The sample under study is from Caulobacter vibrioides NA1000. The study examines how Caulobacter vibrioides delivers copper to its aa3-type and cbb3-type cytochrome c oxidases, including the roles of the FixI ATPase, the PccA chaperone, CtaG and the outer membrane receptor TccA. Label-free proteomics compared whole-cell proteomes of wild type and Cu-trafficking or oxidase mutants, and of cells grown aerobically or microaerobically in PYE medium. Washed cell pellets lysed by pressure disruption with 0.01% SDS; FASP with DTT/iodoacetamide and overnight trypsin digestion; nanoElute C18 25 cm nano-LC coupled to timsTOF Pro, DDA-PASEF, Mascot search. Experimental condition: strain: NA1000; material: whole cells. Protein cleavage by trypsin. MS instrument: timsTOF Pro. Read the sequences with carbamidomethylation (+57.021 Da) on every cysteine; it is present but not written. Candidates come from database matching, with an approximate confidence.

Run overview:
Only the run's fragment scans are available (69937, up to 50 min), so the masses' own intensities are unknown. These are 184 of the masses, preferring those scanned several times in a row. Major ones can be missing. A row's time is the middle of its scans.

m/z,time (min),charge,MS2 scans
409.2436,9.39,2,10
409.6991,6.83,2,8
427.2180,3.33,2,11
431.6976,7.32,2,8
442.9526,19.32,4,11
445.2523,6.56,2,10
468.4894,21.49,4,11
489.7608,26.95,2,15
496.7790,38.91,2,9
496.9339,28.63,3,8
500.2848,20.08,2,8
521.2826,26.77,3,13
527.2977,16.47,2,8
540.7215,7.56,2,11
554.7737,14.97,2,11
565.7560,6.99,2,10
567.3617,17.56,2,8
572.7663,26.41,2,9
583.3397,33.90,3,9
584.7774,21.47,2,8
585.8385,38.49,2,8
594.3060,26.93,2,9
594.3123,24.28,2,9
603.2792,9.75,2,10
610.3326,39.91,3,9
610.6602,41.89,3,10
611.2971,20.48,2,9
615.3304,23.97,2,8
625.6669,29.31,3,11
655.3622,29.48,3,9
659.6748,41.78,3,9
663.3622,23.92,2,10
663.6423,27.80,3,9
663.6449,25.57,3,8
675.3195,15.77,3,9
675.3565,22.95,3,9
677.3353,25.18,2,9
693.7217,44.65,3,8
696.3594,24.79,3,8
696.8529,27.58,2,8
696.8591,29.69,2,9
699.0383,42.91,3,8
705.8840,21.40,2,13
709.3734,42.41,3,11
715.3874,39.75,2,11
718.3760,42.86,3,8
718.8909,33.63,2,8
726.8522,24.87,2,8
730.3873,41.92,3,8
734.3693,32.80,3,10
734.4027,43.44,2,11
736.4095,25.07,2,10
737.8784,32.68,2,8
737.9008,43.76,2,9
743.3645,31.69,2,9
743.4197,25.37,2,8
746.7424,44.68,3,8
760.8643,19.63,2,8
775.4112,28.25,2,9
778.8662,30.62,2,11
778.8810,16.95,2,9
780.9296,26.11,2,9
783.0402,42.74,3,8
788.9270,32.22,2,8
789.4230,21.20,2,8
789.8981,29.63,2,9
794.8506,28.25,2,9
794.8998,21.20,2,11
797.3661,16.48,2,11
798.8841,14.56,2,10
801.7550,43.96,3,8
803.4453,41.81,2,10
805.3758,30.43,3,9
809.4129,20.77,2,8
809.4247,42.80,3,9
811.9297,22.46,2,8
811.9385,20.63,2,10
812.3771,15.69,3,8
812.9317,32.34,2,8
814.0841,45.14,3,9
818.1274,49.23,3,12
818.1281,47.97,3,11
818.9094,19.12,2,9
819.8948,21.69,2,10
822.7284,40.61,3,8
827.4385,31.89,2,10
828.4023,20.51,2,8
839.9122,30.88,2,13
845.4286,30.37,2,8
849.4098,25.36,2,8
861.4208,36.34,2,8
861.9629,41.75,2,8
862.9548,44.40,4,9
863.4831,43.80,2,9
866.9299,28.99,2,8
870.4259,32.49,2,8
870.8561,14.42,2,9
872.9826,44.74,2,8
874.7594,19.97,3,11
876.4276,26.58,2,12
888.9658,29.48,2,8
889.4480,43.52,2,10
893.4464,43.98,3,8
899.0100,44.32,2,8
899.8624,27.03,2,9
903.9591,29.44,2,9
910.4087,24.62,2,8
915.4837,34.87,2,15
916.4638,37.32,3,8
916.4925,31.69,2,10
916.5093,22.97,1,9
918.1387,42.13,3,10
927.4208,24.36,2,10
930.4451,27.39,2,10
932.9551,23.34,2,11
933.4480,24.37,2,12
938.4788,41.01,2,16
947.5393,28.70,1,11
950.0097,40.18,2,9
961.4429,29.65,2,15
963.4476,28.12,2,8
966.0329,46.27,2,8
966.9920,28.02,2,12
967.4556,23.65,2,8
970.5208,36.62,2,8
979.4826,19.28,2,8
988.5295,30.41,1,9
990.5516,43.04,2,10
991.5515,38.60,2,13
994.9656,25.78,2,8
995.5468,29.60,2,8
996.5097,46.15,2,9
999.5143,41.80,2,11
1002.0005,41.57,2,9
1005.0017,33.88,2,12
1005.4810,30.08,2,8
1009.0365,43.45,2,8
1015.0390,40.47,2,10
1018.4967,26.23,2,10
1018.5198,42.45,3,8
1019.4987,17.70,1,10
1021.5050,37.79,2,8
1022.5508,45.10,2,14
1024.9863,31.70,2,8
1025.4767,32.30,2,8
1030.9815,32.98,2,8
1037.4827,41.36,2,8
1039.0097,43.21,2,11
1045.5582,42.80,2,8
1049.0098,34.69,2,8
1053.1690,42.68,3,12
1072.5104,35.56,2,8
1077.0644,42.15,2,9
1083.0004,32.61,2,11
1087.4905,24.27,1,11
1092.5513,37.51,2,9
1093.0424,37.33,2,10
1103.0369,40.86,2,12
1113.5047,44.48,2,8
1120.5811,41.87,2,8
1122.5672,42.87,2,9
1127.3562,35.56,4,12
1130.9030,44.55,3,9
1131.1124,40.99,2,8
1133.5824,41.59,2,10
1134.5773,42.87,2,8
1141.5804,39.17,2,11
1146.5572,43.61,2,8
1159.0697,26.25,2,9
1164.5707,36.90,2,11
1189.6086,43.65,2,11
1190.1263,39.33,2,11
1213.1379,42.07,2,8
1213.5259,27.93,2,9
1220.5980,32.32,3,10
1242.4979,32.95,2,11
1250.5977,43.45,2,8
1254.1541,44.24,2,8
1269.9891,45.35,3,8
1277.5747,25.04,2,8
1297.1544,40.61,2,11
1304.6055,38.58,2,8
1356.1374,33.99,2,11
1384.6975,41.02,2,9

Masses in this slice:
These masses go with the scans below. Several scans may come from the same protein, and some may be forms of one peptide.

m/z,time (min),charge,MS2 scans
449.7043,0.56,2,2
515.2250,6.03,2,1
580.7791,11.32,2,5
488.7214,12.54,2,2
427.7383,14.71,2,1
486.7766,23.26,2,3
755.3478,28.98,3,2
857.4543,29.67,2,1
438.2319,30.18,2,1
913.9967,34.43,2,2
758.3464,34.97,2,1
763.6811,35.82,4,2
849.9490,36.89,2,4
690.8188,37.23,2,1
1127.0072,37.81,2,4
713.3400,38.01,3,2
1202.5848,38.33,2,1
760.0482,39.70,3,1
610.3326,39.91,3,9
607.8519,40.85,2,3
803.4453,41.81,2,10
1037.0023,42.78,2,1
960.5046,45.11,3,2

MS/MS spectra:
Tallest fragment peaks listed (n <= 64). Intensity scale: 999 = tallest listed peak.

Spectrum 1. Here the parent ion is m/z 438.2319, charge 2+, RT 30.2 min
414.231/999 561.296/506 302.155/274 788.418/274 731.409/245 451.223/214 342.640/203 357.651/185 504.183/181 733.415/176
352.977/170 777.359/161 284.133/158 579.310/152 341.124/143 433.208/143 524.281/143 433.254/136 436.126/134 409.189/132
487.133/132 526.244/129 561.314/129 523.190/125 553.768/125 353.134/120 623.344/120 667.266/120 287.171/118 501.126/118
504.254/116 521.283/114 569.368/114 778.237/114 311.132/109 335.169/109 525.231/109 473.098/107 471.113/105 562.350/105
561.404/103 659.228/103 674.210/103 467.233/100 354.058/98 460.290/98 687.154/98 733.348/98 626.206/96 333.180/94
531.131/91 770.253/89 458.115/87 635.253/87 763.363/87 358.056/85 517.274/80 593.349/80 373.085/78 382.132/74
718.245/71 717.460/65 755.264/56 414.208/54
Peak labels: nothing assigned
Match: no reliable match

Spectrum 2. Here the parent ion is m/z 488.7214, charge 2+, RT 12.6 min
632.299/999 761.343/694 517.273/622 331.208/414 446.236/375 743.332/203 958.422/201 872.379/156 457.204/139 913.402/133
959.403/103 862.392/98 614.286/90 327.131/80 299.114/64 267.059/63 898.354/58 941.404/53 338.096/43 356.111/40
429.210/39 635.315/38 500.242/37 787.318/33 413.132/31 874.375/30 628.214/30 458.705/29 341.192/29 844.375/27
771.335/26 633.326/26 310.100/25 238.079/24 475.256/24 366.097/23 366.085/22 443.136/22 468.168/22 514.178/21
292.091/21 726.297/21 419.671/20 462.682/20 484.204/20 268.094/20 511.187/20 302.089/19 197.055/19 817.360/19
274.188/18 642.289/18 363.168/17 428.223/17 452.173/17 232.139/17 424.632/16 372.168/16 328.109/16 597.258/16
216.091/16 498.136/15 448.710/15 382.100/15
Peak labels: 232.14 [y2], 331.21 [y3], 446.24 [y4], 517.27 [y5], 632.30 [y6], 761.34 [y7], 862.39 [y8], 428.22 [y4-H2O], 429.21 [y4-NH3], 500.24 [y5-NH3], 614.29 [y6-H2O], 743.33 [y7-H2O], 372.17 [y7-H2O^2+], 844.38 [y8-H2O], 327.13 [b3-H2O], 443.14 [b4-NH3], 514.18 [b5-NH3]
Match: NTEDADVGR (99%)
Protein: Tyrosine--tRNA ligase (tyrS, B8GWL9)

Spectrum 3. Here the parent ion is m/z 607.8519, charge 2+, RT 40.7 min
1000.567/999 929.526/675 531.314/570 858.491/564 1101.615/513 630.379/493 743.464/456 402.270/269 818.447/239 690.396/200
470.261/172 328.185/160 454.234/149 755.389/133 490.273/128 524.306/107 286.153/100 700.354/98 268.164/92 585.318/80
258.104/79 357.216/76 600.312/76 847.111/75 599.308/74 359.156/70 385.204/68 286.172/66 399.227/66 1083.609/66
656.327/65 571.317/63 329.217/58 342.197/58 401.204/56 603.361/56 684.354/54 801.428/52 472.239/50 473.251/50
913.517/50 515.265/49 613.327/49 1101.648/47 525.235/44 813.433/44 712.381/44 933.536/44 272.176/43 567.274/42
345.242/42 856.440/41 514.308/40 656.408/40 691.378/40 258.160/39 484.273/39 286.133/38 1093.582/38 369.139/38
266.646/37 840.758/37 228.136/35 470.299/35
Peak labels: 402.27 [y4], 531.31 [y5], 630.38 [y6], 743.46 [y7], 858.49 [y8], 929.53 [y9], 1000.57 [y10], 1101.62 [y11], 286.17 [b3], 357.22 [b4], 472.24 [b5], 585.32 [b6], 813.43 [b8], 1083.61 [y11-H2O], 268.16 [b3-H2O], 454.23 [b5-H2O], 329.22 [a4], 328.19 [int(DLV)], 359.16 [int(TAAD)], 385.20 [int(VEGV)]
Match: ITAADLVEGVVK (99%)
Protein: Tyrosine--tRNA ligase (tyrS, B8GWL9)

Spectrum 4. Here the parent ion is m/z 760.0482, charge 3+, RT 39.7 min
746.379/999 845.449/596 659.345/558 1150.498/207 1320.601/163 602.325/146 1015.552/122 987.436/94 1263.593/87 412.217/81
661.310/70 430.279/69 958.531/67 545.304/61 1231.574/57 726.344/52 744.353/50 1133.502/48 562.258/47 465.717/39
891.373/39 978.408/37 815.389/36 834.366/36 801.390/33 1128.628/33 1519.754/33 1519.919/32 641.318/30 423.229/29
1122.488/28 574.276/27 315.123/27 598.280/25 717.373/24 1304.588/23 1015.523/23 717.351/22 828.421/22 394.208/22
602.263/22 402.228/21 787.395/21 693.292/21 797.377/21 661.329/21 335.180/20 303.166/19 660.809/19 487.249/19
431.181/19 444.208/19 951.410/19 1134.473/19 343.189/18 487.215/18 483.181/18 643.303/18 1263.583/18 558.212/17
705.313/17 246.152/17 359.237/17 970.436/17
Peak labels: 359.24 [y3], 430.28 [y4], 545.30 [y5], 602.33 [y6], 659.35 [y7], 746.38 [y8], 845.45 [y9], 423.23 [y9^2+], 958.53 [y10], 1015.55 [y11], 1128.63 [y12], 487.25 [b6], 744.35 [b8], 815.39 [b9], 987.44 [b11], 1150.50 [b12], 1263.58 [b13], 1320.60 [b14], 828.42 [y9-NH3], 412.22 [b5-H2O], 598.28 [b7-H2O], 726.34 [b8-H2O], 797.38 [b9-H2O], 787.40 [a9]
Match: TAGTVGEQADGYLGIVSGGDAALR (99%)
Protein: DUF1318 domain-containing protein (CCNA_03667, A0A0H3CDZ2)

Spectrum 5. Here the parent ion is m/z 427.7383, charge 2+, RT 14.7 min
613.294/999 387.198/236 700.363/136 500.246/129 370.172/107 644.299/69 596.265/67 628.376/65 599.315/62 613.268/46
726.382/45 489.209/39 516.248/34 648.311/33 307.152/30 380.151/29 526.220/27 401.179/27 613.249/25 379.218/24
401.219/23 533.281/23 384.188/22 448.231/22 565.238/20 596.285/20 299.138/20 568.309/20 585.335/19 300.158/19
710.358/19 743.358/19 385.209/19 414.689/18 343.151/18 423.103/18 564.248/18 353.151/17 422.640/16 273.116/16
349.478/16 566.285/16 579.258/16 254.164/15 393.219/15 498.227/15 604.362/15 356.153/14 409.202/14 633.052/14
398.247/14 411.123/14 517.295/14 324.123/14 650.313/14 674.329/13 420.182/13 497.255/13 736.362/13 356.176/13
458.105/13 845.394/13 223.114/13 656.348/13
Peak labels: 387.20 [y3], 516.25 [y4], 613.29 [y5], 307.15 [y5^2+], 726.38 [y6], 273.12 [y2-NH3], 370.17 [y3-NH3], 498.23 [y4-H2O], 596.27 [y5-NH3]
Match: KIPEPDR (95%)
Protein: HicB-family RNAse H fold protein (CCNA_02962, A0A0H3CBY6)

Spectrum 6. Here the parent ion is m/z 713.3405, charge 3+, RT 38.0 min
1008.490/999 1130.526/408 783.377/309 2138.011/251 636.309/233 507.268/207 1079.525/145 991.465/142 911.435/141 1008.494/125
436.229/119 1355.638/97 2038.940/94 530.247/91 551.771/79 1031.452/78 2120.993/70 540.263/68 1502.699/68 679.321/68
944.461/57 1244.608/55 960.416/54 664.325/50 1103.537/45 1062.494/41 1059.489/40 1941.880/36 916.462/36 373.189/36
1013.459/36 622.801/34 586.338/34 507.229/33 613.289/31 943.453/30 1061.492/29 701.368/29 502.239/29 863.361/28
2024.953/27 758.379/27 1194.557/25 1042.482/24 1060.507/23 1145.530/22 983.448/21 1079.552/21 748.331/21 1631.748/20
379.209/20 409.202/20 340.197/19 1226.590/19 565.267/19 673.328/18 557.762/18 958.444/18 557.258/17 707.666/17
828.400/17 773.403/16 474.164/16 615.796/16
Peak labels: 379.21 [y3], 436.23 [y4], 507.27 [y5], 636.31 [y6], 783.38 [y7], 911.44 [y8], 1008.49 [y9], 1079.53 [y10], 540.26 [y10^2+], 1194.56 [y11], 1941.88 [y17], 2038.94 [y18], 586.34 [b5], 701.37 [b6], 758.38 [b7], 944.46 [b8], 1059.49 [b9], 530.25 [b9^2+], 1130.53 [b10], 1355.64 [b12], 1502.70 [b13], 1631.75 [b14], 991.47 [y9-NH3], 1062.49 [y10-NH3], 557.26 [b10-NH3^2+], 916.46 [a8], 707.67 [parent-NH3^3+], 2138.01 [parent], 340.20 [int(PNK)], 373.19 [int(PQF)], 474.16 [int(DGWD)], 557.76 [b10-NH3^2+ M+1]
Match: VPNKFDGWDAPQFEAGGFR (99%)
Protein: 2,3,4,5-tetrahydropyridine-2,6-dicarboxylate N-succinyltransferase (dapD, Q9ABE7)

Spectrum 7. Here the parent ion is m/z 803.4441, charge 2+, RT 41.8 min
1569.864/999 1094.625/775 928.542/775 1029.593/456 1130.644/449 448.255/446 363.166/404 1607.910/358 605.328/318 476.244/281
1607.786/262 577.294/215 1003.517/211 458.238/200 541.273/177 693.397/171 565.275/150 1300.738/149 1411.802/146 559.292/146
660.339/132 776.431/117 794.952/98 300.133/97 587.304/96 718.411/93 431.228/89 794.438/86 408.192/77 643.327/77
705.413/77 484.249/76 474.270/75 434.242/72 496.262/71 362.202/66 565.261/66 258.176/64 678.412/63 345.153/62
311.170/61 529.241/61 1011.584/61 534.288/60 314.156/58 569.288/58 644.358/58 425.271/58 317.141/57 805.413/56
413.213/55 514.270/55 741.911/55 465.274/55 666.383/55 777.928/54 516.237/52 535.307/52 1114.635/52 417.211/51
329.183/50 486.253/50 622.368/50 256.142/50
Peak labels: 362.20 [y4], 534.29 [y6], 605.33 [y7], 718.41 [y8], 928.54 [y10], 1029.59 [y11], 1130.64 [y12], 622.37 [y13^2+], 1300.74 [y14], 363.17 [b4], 476.24 [b5], 577.29 [b6], 587.30 [y7-H2O], 1011.58 [y11-H2O], 345.15 [b4-H2O], 458.24 [b5-H2O], 559.29 [b6-H2O], 660.34 [b7-H2O], 448.26 [a5], 794.44 [parent-H2O^2+]
Match: SAFGLTTPLLATASGAK (99%)
Protein: Tyrosine--tRNA ligase (tyrS, B8GWL9)

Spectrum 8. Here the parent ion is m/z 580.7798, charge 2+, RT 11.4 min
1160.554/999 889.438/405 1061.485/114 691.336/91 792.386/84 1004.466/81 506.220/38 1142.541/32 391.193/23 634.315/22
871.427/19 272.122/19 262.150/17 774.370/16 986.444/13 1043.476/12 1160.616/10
Peak labels: 262.15 [y2], 391.19 [y3], 506.22 [y4], 634.32 [y5], 691.34 [y6], 792.39 [y7], 889.44 [y8], 1004.47 [y9], 1061.49 [y10], 272.12 [b3], 986.44 [b10], 774.37 [y7-H2O], 871.43 [y8-H2O], 1043.48 [y10-H2O], 1160.55 [parent]
Match: VGDPTGKDESR (99%)
Protein: Tyrosine--tRNA ligase (tyrS, B8GWL9)

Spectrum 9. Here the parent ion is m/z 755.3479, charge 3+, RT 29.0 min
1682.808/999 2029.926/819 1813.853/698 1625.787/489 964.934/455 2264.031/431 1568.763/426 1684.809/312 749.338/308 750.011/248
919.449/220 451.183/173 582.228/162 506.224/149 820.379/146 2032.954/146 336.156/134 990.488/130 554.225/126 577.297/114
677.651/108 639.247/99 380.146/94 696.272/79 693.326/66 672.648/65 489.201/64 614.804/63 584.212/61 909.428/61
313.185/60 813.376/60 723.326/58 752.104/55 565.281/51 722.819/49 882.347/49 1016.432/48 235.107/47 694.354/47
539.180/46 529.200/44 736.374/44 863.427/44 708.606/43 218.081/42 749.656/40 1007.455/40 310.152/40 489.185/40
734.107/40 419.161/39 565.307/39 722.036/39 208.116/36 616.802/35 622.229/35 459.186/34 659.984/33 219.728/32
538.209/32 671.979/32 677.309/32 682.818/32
Peak labels: 577.30 [y5], 749.34 [y7], 820.38 [y8], 919.45 [y9], 990.49 [y10], 614.80 [y12^2+], 736.37 [y15^2+], 1568.76 [y16], 1625.79 [y17], 1682.81 [y18], 1813.85 [y19], 964.93 [y20^2+], 2029.93 [y21], 677.31 [y21^3+], 235.11 [b2], 336.16 [b3], 451.18 [b4], 582.23 [b5], 639.25 [b6], 696.27 [b7], 722.82 [b15^2+], 554.23 [a5], 2264.03 [parent], 310.15 [int(THA)], 380.15 [int(YTD)], 723.33 [b15^2+ M+1]
Match: AYTDMGGPSGVTHAVAGDDSTVR (99%)
Protein: Pilus assembly protein CpaB (cpaB, A0A0H3CC71)

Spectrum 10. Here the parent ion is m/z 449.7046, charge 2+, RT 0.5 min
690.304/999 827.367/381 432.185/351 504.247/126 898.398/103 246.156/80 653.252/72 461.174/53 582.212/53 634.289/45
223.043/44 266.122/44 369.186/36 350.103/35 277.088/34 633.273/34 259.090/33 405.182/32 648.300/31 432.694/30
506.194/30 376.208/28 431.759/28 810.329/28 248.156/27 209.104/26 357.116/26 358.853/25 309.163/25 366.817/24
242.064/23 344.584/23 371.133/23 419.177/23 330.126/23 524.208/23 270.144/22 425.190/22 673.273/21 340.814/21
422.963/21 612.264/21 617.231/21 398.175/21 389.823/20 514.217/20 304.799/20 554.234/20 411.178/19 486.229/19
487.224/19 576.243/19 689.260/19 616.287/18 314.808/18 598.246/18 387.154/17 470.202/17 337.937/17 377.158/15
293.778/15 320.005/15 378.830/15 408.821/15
Peak labels: 246.16 [y2], 504.25 [y4], 633.27 [y5], 690.30 [y6], 827.37 [y7], 209.10 [b2], 266.12 [b3], 524.21 [b5], 653.25 [b6], 486.23 [y4-H2O], 487.22 [y4-NH3], 673.27 [y6-NH3], 810.33 [y7-NH3], 405.18 [y7-H2O^2+], 377.16 [b4-H2O], 506.19 [b5-H2O], 898.40 [parent], 259.09 [int(EE)]
Match: AHGEEEAR (99%)
Protein: Tyrosine--tRNA ligase (tyrS, B8GWL9)

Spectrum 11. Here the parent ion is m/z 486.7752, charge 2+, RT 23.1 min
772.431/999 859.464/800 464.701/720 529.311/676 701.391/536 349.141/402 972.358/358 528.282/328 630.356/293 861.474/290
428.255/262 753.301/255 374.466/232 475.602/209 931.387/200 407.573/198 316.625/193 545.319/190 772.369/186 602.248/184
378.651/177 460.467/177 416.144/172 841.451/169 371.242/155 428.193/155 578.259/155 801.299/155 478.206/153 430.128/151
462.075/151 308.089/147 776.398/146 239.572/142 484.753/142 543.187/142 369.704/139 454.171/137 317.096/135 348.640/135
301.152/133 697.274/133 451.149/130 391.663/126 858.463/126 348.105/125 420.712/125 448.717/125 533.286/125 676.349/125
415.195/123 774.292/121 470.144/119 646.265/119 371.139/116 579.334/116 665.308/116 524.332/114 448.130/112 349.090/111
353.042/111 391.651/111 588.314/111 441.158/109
Peak labels: 371.24 [y3], 428.26 [y4], 529.31 [y5], 630.36 [y6], 701.39 [y7], 772.43 [y8], 859.46 [y9], 841.45 [y9-H2O]
Match: ISAATTGPVR (99%)
Protein: 2,3,4,5-tetrahydropyridine-2,6-dicarboxylate N-succinyltransferase (dapD, Q9ABE7)

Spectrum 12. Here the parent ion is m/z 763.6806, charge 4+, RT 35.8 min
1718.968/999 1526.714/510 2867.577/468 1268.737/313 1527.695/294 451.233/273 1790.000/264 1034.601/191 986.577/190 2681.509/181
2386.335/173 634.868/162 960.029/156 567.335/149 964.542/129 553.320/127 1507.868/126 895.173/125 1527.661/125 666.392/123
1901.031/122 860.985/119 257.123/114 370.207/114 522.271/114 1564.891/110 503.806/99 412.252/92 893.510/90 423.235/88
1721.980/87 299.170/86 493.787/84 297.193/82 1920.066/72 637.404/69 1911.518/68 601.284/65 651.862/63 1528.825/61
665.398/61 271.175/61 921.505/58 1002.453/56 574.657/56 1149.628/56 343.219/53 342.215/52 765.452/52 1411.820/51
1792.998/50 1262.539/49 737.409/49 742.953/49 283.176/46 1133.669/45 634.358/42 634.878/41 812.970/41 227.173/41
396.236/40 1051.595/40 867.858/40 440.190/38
Peak labels: 986.58 [y9], 493.79 [y9^2+], 1268.74 [y12], 634.88 [y12^2+], 1507.87 [y15], 1564.89 [y16], 1718.97 [y18], 1790.00 [y19], 960.03 [y20^2+], 2386.34 [y25], 2867.58 [y31], 299.17 [b4], 370.21 [b5], 666.39 [b8], 921.51 [b11], 1034.60 [b12], 1133.67 [b13], 567.34 [b13^2+], 1901.03 [y20-H2O], 1920.07 [b23-H2O], 271.18 [a4], 342.22 [a5], 283.18 [int(PGK)], 297.19 [int(PAK)], 451.23 [int(PGGPAA)]
Match: ALGGAPAKPTGLVEAPGGPAAPGKPMTQVLVAK (90%)
Protein: Pilus assembly protein CpaB (cpaB, A0A0H3CC71)

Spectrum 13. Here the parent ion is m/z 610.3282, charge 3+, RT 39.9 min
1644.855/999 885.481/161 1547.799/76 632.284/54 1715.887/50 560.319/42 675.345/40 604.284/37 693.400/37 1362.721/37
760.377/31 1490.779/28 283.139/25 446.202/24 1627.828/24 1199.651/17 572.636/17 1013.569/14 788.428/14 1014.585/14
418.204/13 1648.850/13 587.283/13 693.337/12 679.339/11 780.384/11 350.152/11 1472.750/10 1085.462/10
Peak labels: 560.32 [y5], 675.35 [y6], 788.43 [y7], 885.48 [y8], 1013.57 [y9], 1199.65 [y10], 1362.72 [y11], 1490.78 [y12], 1547.80 [y13], 1644.86 [y14], 1715.89 [y15], 572.64 [y15^3+], 1627.83 [y14-NH3], 283.14 [int(PGQ)], 350.15 [int(YW)], 446.20 [int(PGQY)], 632.28 [int(PGQYW)], 760.38 [int(PGQYWK)]
Match: LAPGQYWKPLDGGWIK (99%)
Protein: DUF1318 domain-containing protein (CCNA_03667, A0A0H3CDZ2)

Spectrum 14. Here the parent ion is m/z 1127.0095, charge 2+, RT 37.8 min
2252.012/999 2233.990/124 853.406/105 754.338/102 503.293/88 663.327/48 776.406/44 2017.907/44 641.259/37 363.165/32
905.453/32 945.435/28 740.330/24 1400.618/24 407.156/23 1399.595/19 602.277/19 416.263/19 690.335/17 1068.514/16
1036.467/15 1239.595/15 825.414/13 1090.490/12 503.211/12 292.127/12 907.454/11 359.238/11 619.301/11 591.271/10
Peak labels: nothing assigned
Match: no reliable match
Some peaks fit a peptide that may have been co-isolated: AYQYDIVCNGYELCSGAIR, charge 2, m/z 1126.51; its peaks: 359.24 [y3], 363.17 [b3], 416.26 [y4], 503.29 [y5], 641.26 [b5], 663.33 [y6], 754.34 [b6], 776.41 [y7], 853.41 [b7], 905.45 [y8], 1068.51 [y9], 2017.91 [y17]

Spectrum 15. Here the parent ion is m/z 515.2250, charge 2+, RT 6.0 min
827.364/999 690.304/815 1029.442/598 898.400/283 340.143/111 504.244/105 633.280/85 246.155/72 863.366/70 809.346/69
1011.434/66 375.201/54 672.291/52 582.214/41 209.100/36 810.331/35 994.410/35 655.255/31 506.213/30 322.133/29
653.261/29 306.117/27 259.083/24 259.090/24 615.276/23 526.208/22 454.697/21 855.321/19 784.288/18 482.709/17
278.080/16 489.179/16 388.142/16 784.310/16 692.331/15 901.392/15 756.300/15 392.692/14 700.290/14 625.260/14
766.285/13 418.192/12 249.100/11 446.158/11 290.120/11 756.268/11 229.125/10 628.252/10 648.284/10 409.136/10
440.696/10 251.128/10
Compared with scan 10, this peptide measures about 131.04 Da heavier. Shared peaks include scan 10's y2, y4, y5, y6 and y7. Moved by the same mass: that scan's b2 to 340.14 (b3 here), b5 to 655.26 (b6 here), b6 to 784.29 (b7 here).
Peak labels: 246.16 [y2], 375.20 [y3], 504.24 [y4], 633.28 [y5], 690.30 [y6], 827.36 [y7], 898.40 [y8], 340.14 [b3], 526.21 [b5], 655.26 [b6], 784.29 [b7], 855.32 [b8], 615.28 [y5-H2O], 672.29 [y6-H2O], 809.35 [y7-H2O], 810.33 [y7-NH3], 440.70 [y8-H2O^2+], 322.13 [b3-H2O], 766.29 [b7-H2O], 756.30 [a7], 506.21 [parent-H2O^2+], 1029.44 [parent], 259.09 [int(EE)]
Match: MAHGEEEAR (99%)
Protein: Tyrosine--tRNA ligase (tyrS, B8GWL9)

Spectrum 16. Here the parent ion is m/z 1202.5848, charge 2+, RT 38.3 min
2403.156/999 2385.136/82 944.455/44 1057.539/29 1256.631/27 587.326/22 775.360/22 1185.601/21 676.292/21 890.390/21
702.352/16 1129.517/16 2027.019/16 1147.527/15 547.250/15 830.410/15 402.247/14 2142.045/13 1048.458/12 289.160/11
Peak labels: nothing assigned
Match: none found
Some peaks fit a peptide that may have been co-isolated: NFDGLEVDGTVAQINQDGQLNR, charge 2, m/z 1202.08; its peaks: 289.16 [y2], 402.25 [y3], 547.25 [b5], 587.33 [y5], 676.29 [b6], 702.35 [y6], 775.36 [b7], 830.41 [y7], 890.39 [b8], 944.46 [y8], 1048.46 [b10], 1057.54 [y9], 1147.53 [b11], 1185.60 [y10], 1256.63 [y11], 2027.02 [y19], 2142.05 [y20]

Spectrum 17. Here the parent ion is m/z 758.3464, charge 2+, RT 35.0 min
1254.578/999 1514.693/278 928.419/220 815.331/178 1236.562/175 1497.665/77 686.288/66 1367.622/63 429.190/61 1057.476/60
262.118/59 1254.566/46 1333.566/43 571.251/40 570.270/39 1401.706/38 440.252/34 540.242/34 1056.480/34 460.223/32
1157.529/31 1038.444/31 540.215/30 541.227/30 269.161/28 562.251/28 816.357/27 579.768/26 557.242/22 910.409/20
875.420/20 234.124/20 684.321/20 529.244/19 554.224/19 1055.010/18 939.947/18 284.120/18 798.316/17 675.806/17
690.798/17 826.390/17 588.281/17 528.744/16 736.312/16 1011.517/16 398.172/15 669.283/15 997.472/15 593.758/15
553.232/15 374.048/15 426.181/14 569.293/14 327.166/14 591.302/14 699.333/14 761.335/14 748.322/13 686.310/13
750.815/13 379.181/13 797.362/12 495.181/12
Peak labels: 269.16 [y2], 429.19 [y3], 557.24 [y4], 686.29 [y5], 815.33 [y6], 928.42 [y7], 1056.48 [y8], 528.74 [y8^2+], 1157.53 [y9], 1254.58 [y10], 262.12 [b2], 460.22 [b4], 588.28 [b5], 540.22 [y4-NH3], 798.32 [y6-NH3], 910.41 [y7-H2O], 1236.56 [y10-H2O], 675.81 [y11-H2O^2+], 570.27 [b5-H2O], 571.25 [b5-NH3], 234.12 [a2], 327.17 [int(PTQ)], 440.25 [int(PTQL)], 569.29 [int(PTQLE)], 529.24 [y8^2+ M+1]
Match: FNPTQLEEQCHI (99%)
Protein: Beta-lactoglobulin (LGB, P02754, Bos taurus), a common contaminant

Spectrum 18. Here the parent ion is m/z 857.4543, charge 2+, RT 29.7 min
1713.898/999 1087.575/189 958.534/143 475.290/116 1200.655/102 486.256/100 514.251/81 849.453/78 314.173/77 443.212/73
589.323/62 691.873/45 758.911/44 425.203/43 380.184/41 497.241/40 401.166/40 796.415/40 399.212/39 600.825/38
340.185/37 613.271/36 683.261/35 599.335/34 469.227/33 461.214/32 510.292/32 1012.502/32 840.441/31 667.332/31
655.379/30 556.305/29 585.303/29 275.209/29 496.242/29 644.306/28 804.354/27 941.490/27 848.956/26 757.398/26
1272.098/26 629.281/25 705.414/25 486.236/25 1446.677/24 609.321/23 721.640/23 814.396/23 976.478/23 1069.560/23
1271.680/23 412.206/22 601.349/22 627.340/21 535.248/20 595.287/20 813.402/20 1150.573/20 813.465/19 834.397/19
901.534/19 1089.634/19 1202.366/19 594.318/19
Peak labels: 275.21 [y2], 475.29 [y4], 589.32 [y5], 958.53 [y9], 1087.58 [y10], 1200.66 [y11], 600.83 [y11^2+], 1271.68 [y12], 314.17 [b3], 443.21 [b4], 514.25 [b5], 627.34 [b6], 813.40 [b8], 1012.50 [b10], 941.49 [y9-NH3], 1069.56 [y10-H2O], 691.87 [y13-H2O^2+], 425.20 [b4-H2O], 496.24 [b5-H2O], 609.32 [b6-H2O], 486.26 [a5], 848.96 [parent-NH3^2+], 1713.90 [parent]
Match: AELEALEGAQINEAKK (99%)
Protein: Tyrosine--tRNA ligase (tyrS, B8GWL9)

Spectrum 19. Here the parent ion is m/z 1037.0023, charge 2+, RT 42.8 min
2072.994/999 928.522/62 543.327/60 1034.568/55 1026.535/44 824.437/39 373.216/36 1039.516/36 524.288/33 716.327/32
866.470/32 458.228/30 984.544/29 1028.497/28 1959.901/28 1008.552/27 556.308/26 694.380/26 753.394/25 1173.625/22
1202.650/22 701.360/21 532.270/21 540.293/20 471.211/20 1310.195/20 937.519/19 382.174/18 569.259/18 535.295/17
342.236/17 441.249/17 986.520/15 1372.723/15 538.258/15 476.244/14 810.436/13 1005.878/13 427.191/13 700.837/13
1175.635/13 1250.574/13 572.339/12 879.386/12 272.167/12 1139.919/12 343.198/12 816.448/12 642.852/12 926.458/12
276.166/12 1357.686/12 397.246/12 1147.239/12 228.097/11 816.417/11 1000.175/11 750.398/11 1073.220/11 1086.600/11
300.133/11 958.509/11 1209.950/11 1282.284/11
Peak labels: 276.17 [y2], 753.39 [y6], 824.44 [y7], 937.52 [y8], 1008.55 [y9], 1357.69 [y12], 1959.90 [y18], 569.26 [b6], 716.33 [b7], 879.39 [b8], 1028.50 [parent-NH3^2+], 2072.99 [parent]
Match: LPDGDAFYADALAFQTTTR (90%)
Protein: DUF885 domain-containing protein (CCNA_02093, A0A0H3C9R8)

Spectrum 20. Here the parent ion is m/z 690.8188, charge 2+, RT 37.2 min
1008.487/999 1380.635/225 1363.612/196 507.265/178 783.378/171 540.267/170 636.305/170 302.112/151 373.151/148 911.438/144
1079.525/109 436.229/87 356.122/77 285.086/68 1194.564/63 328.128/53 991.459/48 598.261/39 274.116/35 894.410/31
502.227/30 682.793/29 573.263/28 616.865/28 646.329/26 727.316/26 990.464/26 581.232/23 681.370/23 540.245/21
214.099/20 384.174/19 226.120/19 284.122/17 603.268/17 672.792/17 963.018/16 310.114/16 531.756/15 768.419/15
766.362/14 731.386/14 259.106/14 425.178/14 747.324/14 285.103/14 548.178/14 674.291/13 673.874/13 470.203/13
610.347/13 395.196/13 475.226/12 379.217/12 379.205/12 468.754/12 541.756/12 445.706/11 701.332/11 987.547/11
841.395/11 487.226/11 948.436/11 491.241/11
Relative to scan 6, the neutral mass is about 757.38 Da lighter. The peaks in common include scan 6's y5, y6, y7, y8, y9, y10, y10^2+ and y11. Shifted by that mass: that scan's b9 to 302.11 (b2 here), b10 to 373.15 (b3 here), b12 to 598.26 (b5 here).
Peak labels: 379.21 [y3], 436.23 [y4], 507.27 [y5], 636.31 [y6], 783.38 [y7], 911.44 [y8], 1008.49 [y9], 1079.53 [y10], 540.27 [y10^2+], 1194.56 [y11], 302.11 [b2], 373.15 [b3], 470.20 [b4], 598.26 [b5], 894.41 [y8-NH3], 990.46 [y9-H2O], 991.46 [y9-NH3], 531.76 [y10-NH3^2+], 581.23 [b5-NH3], 727.32 [b6-H2O], 274.12 [a2], 1380.64 [parent], 226.12 [int(PQ)], 284.12 [int(DAP)], 502.23 [int(PQFE)], 573.26 [int(PQFEA)]
Match: WDAPQFEAGGFR (99%)
Protein: 2,3,4,5-tetrahydropyridine-2,6-dicarboxylate N-succinyltransferase (dapD, Q9ABE7)

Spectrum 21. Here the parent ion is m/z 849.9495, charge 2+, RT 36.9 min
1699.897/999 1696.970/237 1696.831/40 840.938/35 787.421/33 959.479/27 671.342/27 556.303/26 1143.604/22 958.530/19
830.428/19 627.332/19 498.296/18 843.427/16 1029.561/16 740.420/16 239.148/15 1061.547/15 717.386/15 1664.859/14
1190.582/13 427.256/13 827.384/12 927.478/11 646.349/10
Peak labels: 830.43 [y8], 959.48 [y9], 1143.60 [y11], 427.26 [b4], 556.30 [b5], 627.33 [b6], 740.42 [b7], 840.94 [parent-H2O^2+]
Match: IAELEALEGAQINEAK (90%)
Protein: Tyrosine--tRNA ligase (tyrS, B8GWL9)

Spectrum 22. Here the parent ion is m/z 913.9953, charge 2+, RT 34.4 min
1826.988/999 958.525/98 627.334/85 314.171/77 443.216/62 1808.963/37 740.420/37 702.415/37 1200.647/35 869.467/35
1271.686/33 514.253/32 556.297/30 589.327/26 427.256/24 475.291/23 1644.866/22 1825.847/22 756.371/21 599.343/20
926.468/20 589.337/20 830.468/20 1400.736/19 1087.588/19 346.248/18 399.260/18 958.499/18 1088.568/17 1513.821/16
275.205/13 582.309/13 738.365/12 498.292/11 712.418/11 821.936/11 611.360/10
Against scan 18, the neutral mass is about 113.08 Da heavier. The peaks in common include scan 18's y2, y4, y5, y9, y10, y11 and y12. Shifted by that mass: that scan's b3 to 427.26 (b4 here), b4 to 556.30 (b5 here), b5 to 627.33 (b6 here), b6 to 740.42 (b7 here), b8 to 926.47 (b9 here).
Peak labels: 275.21 [y2], 346.25 [y3], 475.29 [y4], 589.33 [y5], 702.42 [y6], 830.47 [y7], 958.53 [y9], 1087.59 [y10], 1200.65 [y11], 1271.69 [y12], 1400.74 [y13], 1513.82 [y14], 821.94 [y15^2+], 314.17 [b3], 427.26 [b4], 556.30 [b5], 627.33 [b6], 740.42 [b7], 869.47 [b8], 926.47 [b9], 399.26 [a4], 599.34 [a6], 712.42 [a7], 1826.99 [parent], 443.22 [int(AELE)]
Match: IAELEALEGAQINEAKK (99%)
Protein: Tyrosine--tRNA ligase (tyrS, B8GWL9)

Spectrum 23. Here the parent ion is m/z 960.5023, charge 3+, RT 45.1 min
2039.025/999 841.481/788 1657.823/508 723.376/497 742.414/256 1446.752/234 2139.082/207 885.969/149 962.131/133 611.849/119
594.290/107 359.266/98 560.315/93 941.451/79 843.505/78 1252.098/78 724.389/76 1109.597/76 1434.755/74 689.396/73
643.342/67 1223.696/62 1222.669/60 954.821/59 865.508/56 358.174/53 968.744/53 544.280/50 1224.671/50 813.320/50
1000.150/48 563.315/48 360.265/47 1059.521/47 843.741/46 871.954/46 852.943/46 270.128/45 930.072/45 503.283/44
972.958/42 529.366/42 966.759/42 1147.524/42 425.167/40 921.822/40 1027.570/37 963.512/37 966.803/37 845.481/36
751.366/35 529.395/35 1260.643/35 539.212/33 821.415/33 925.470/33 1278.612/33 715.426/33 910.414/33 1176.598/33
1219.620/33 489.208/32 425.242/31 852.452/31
Peak labels: 359.27 [y3], 529.37 [y5], 689.40 [y6], 852.45 [y7], 560.32 [y10^2+], 723.38 [y14^2+], 1657.82 [y16], 885.97 [y17^2+], 2039.03 [y20], 544.28 [b5], 643.34 [b6], 742.41 [b7], 841.48 [b8], 1109.60 [b11], 1222.67 [b12], 1434.76 [b14], 503.28 [y9-NH3^2+], 724.39 [b7-H2O], 954.82 [parent-NH3^3+], 358.17 [int(PPY)], 425.17 [int(PDPN(+0.98))], 539.21 [int(PDPN(+0.98)GG)], 594.29 [int(PGNLPD)]
Match: VPPYSVVVPGNLPDPN(+0.98)GGPGLYCAVIVK (80%)
Protein: 2,3,4,5-tetrahydropyridine-2,6-dicarboxylate N-succinyltransferase (dapD, Q9ABE7), if the peptide is right

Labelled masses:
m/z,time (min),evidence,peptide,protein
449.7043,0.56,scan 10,AHGEEEAR,tyrS
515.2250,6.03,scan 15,MAHGEEEAR,tyrS
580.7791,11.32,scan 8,VGDPTGKDESR,tyrS
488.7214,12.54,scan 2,NTEDADVGR,tyrS
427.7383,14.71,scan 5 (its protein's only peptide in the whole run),KIPEPDR,HicB-family RNAse H fold protein (A0A0H3CBY6) (rests on one peptide)
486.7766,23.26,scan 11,ISAATTGPVR,dapD
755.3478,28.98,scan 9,AYTDMGGPSGVTHAVAGDDSTVR,cpaB
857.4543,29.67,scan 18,AELEALEGAQINEAKK,tyrS
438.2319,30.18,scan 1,unknown,-
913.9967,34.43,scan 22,IAELEALEGAQINEAKK,tyrS
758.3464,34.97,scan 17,FNPTQLEEQCHI,"LGB of Bos taurus, a contaminant"
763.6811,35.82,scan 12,ALGGAPAKPTGLVEAPGGPAAPGKPMTQVLVAK,cpaB
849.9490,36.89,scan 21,IAELEALEGAQINEAK,tyrS
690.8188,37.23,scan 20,WDAPQFEAGGFR,dapD
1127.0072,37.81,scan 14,unknown,-
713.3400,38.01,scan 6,VPNKFDGWDAPQFEAGGFR,dapD
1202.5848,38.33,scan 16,unknown,-
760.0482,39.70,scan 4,TAGTVGEQADGYLGIVSGGDAALR,DUF1318 domain-containing protein (A0A0H3CDZ2)
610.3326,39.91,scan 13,LAPGQYWKPLDGGWIK,DUF1318 domain-containing protein (A0A0H3CDZ2)
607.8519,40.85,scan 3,ITAADLVEGVVK,tyrS
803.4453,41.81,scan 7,SAFGLTTPLLATASGAK,tyrS
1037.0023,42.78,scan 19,LPDGDAFYADALAFQTTTR,DUF885 domain-containing protein (A0A0H3C9R8)
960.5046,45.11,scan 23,VPPYSVVVPGNLPDPN(+0.98)GGPGLYCAVIVK (uncertain),"dapD, if the peptide is right"

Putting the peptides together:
- Scans 2, 3, 7, 8, 10, 15, 18, 21 and 22: 9 peptides of Tyrosine--tRNA ligase (tyrS, B8GWL9). These scans cover residues 84-94, 223-239, 266-274, 287-303, 312-320 and 394-405 of its 419 residues.
- Scans 4 and 13: 2 peptides of DUF1318 domain-containing protein (CCNA_03667, A0A0H3CDZ2). These scans cover residues 39-62 and 102-117 of its 118 residues.
- Scans 6, 11 and 20: 3 peptides of 2,3,4,5-tetrahydropyridine-2,6-dicarboxylate N-succinyltransferase (dapD, Q9ABE7). These scans cover residues 18-27 and 90-108 of its 276 residues. Scan 23 may belong here too.
- Scans 9 and 12: 2 peptides of Pilus assembly protein CpaB (cpaB, A0A0H3CC71). These scans cover residues 26-58 and 261-283 of its 297 residues.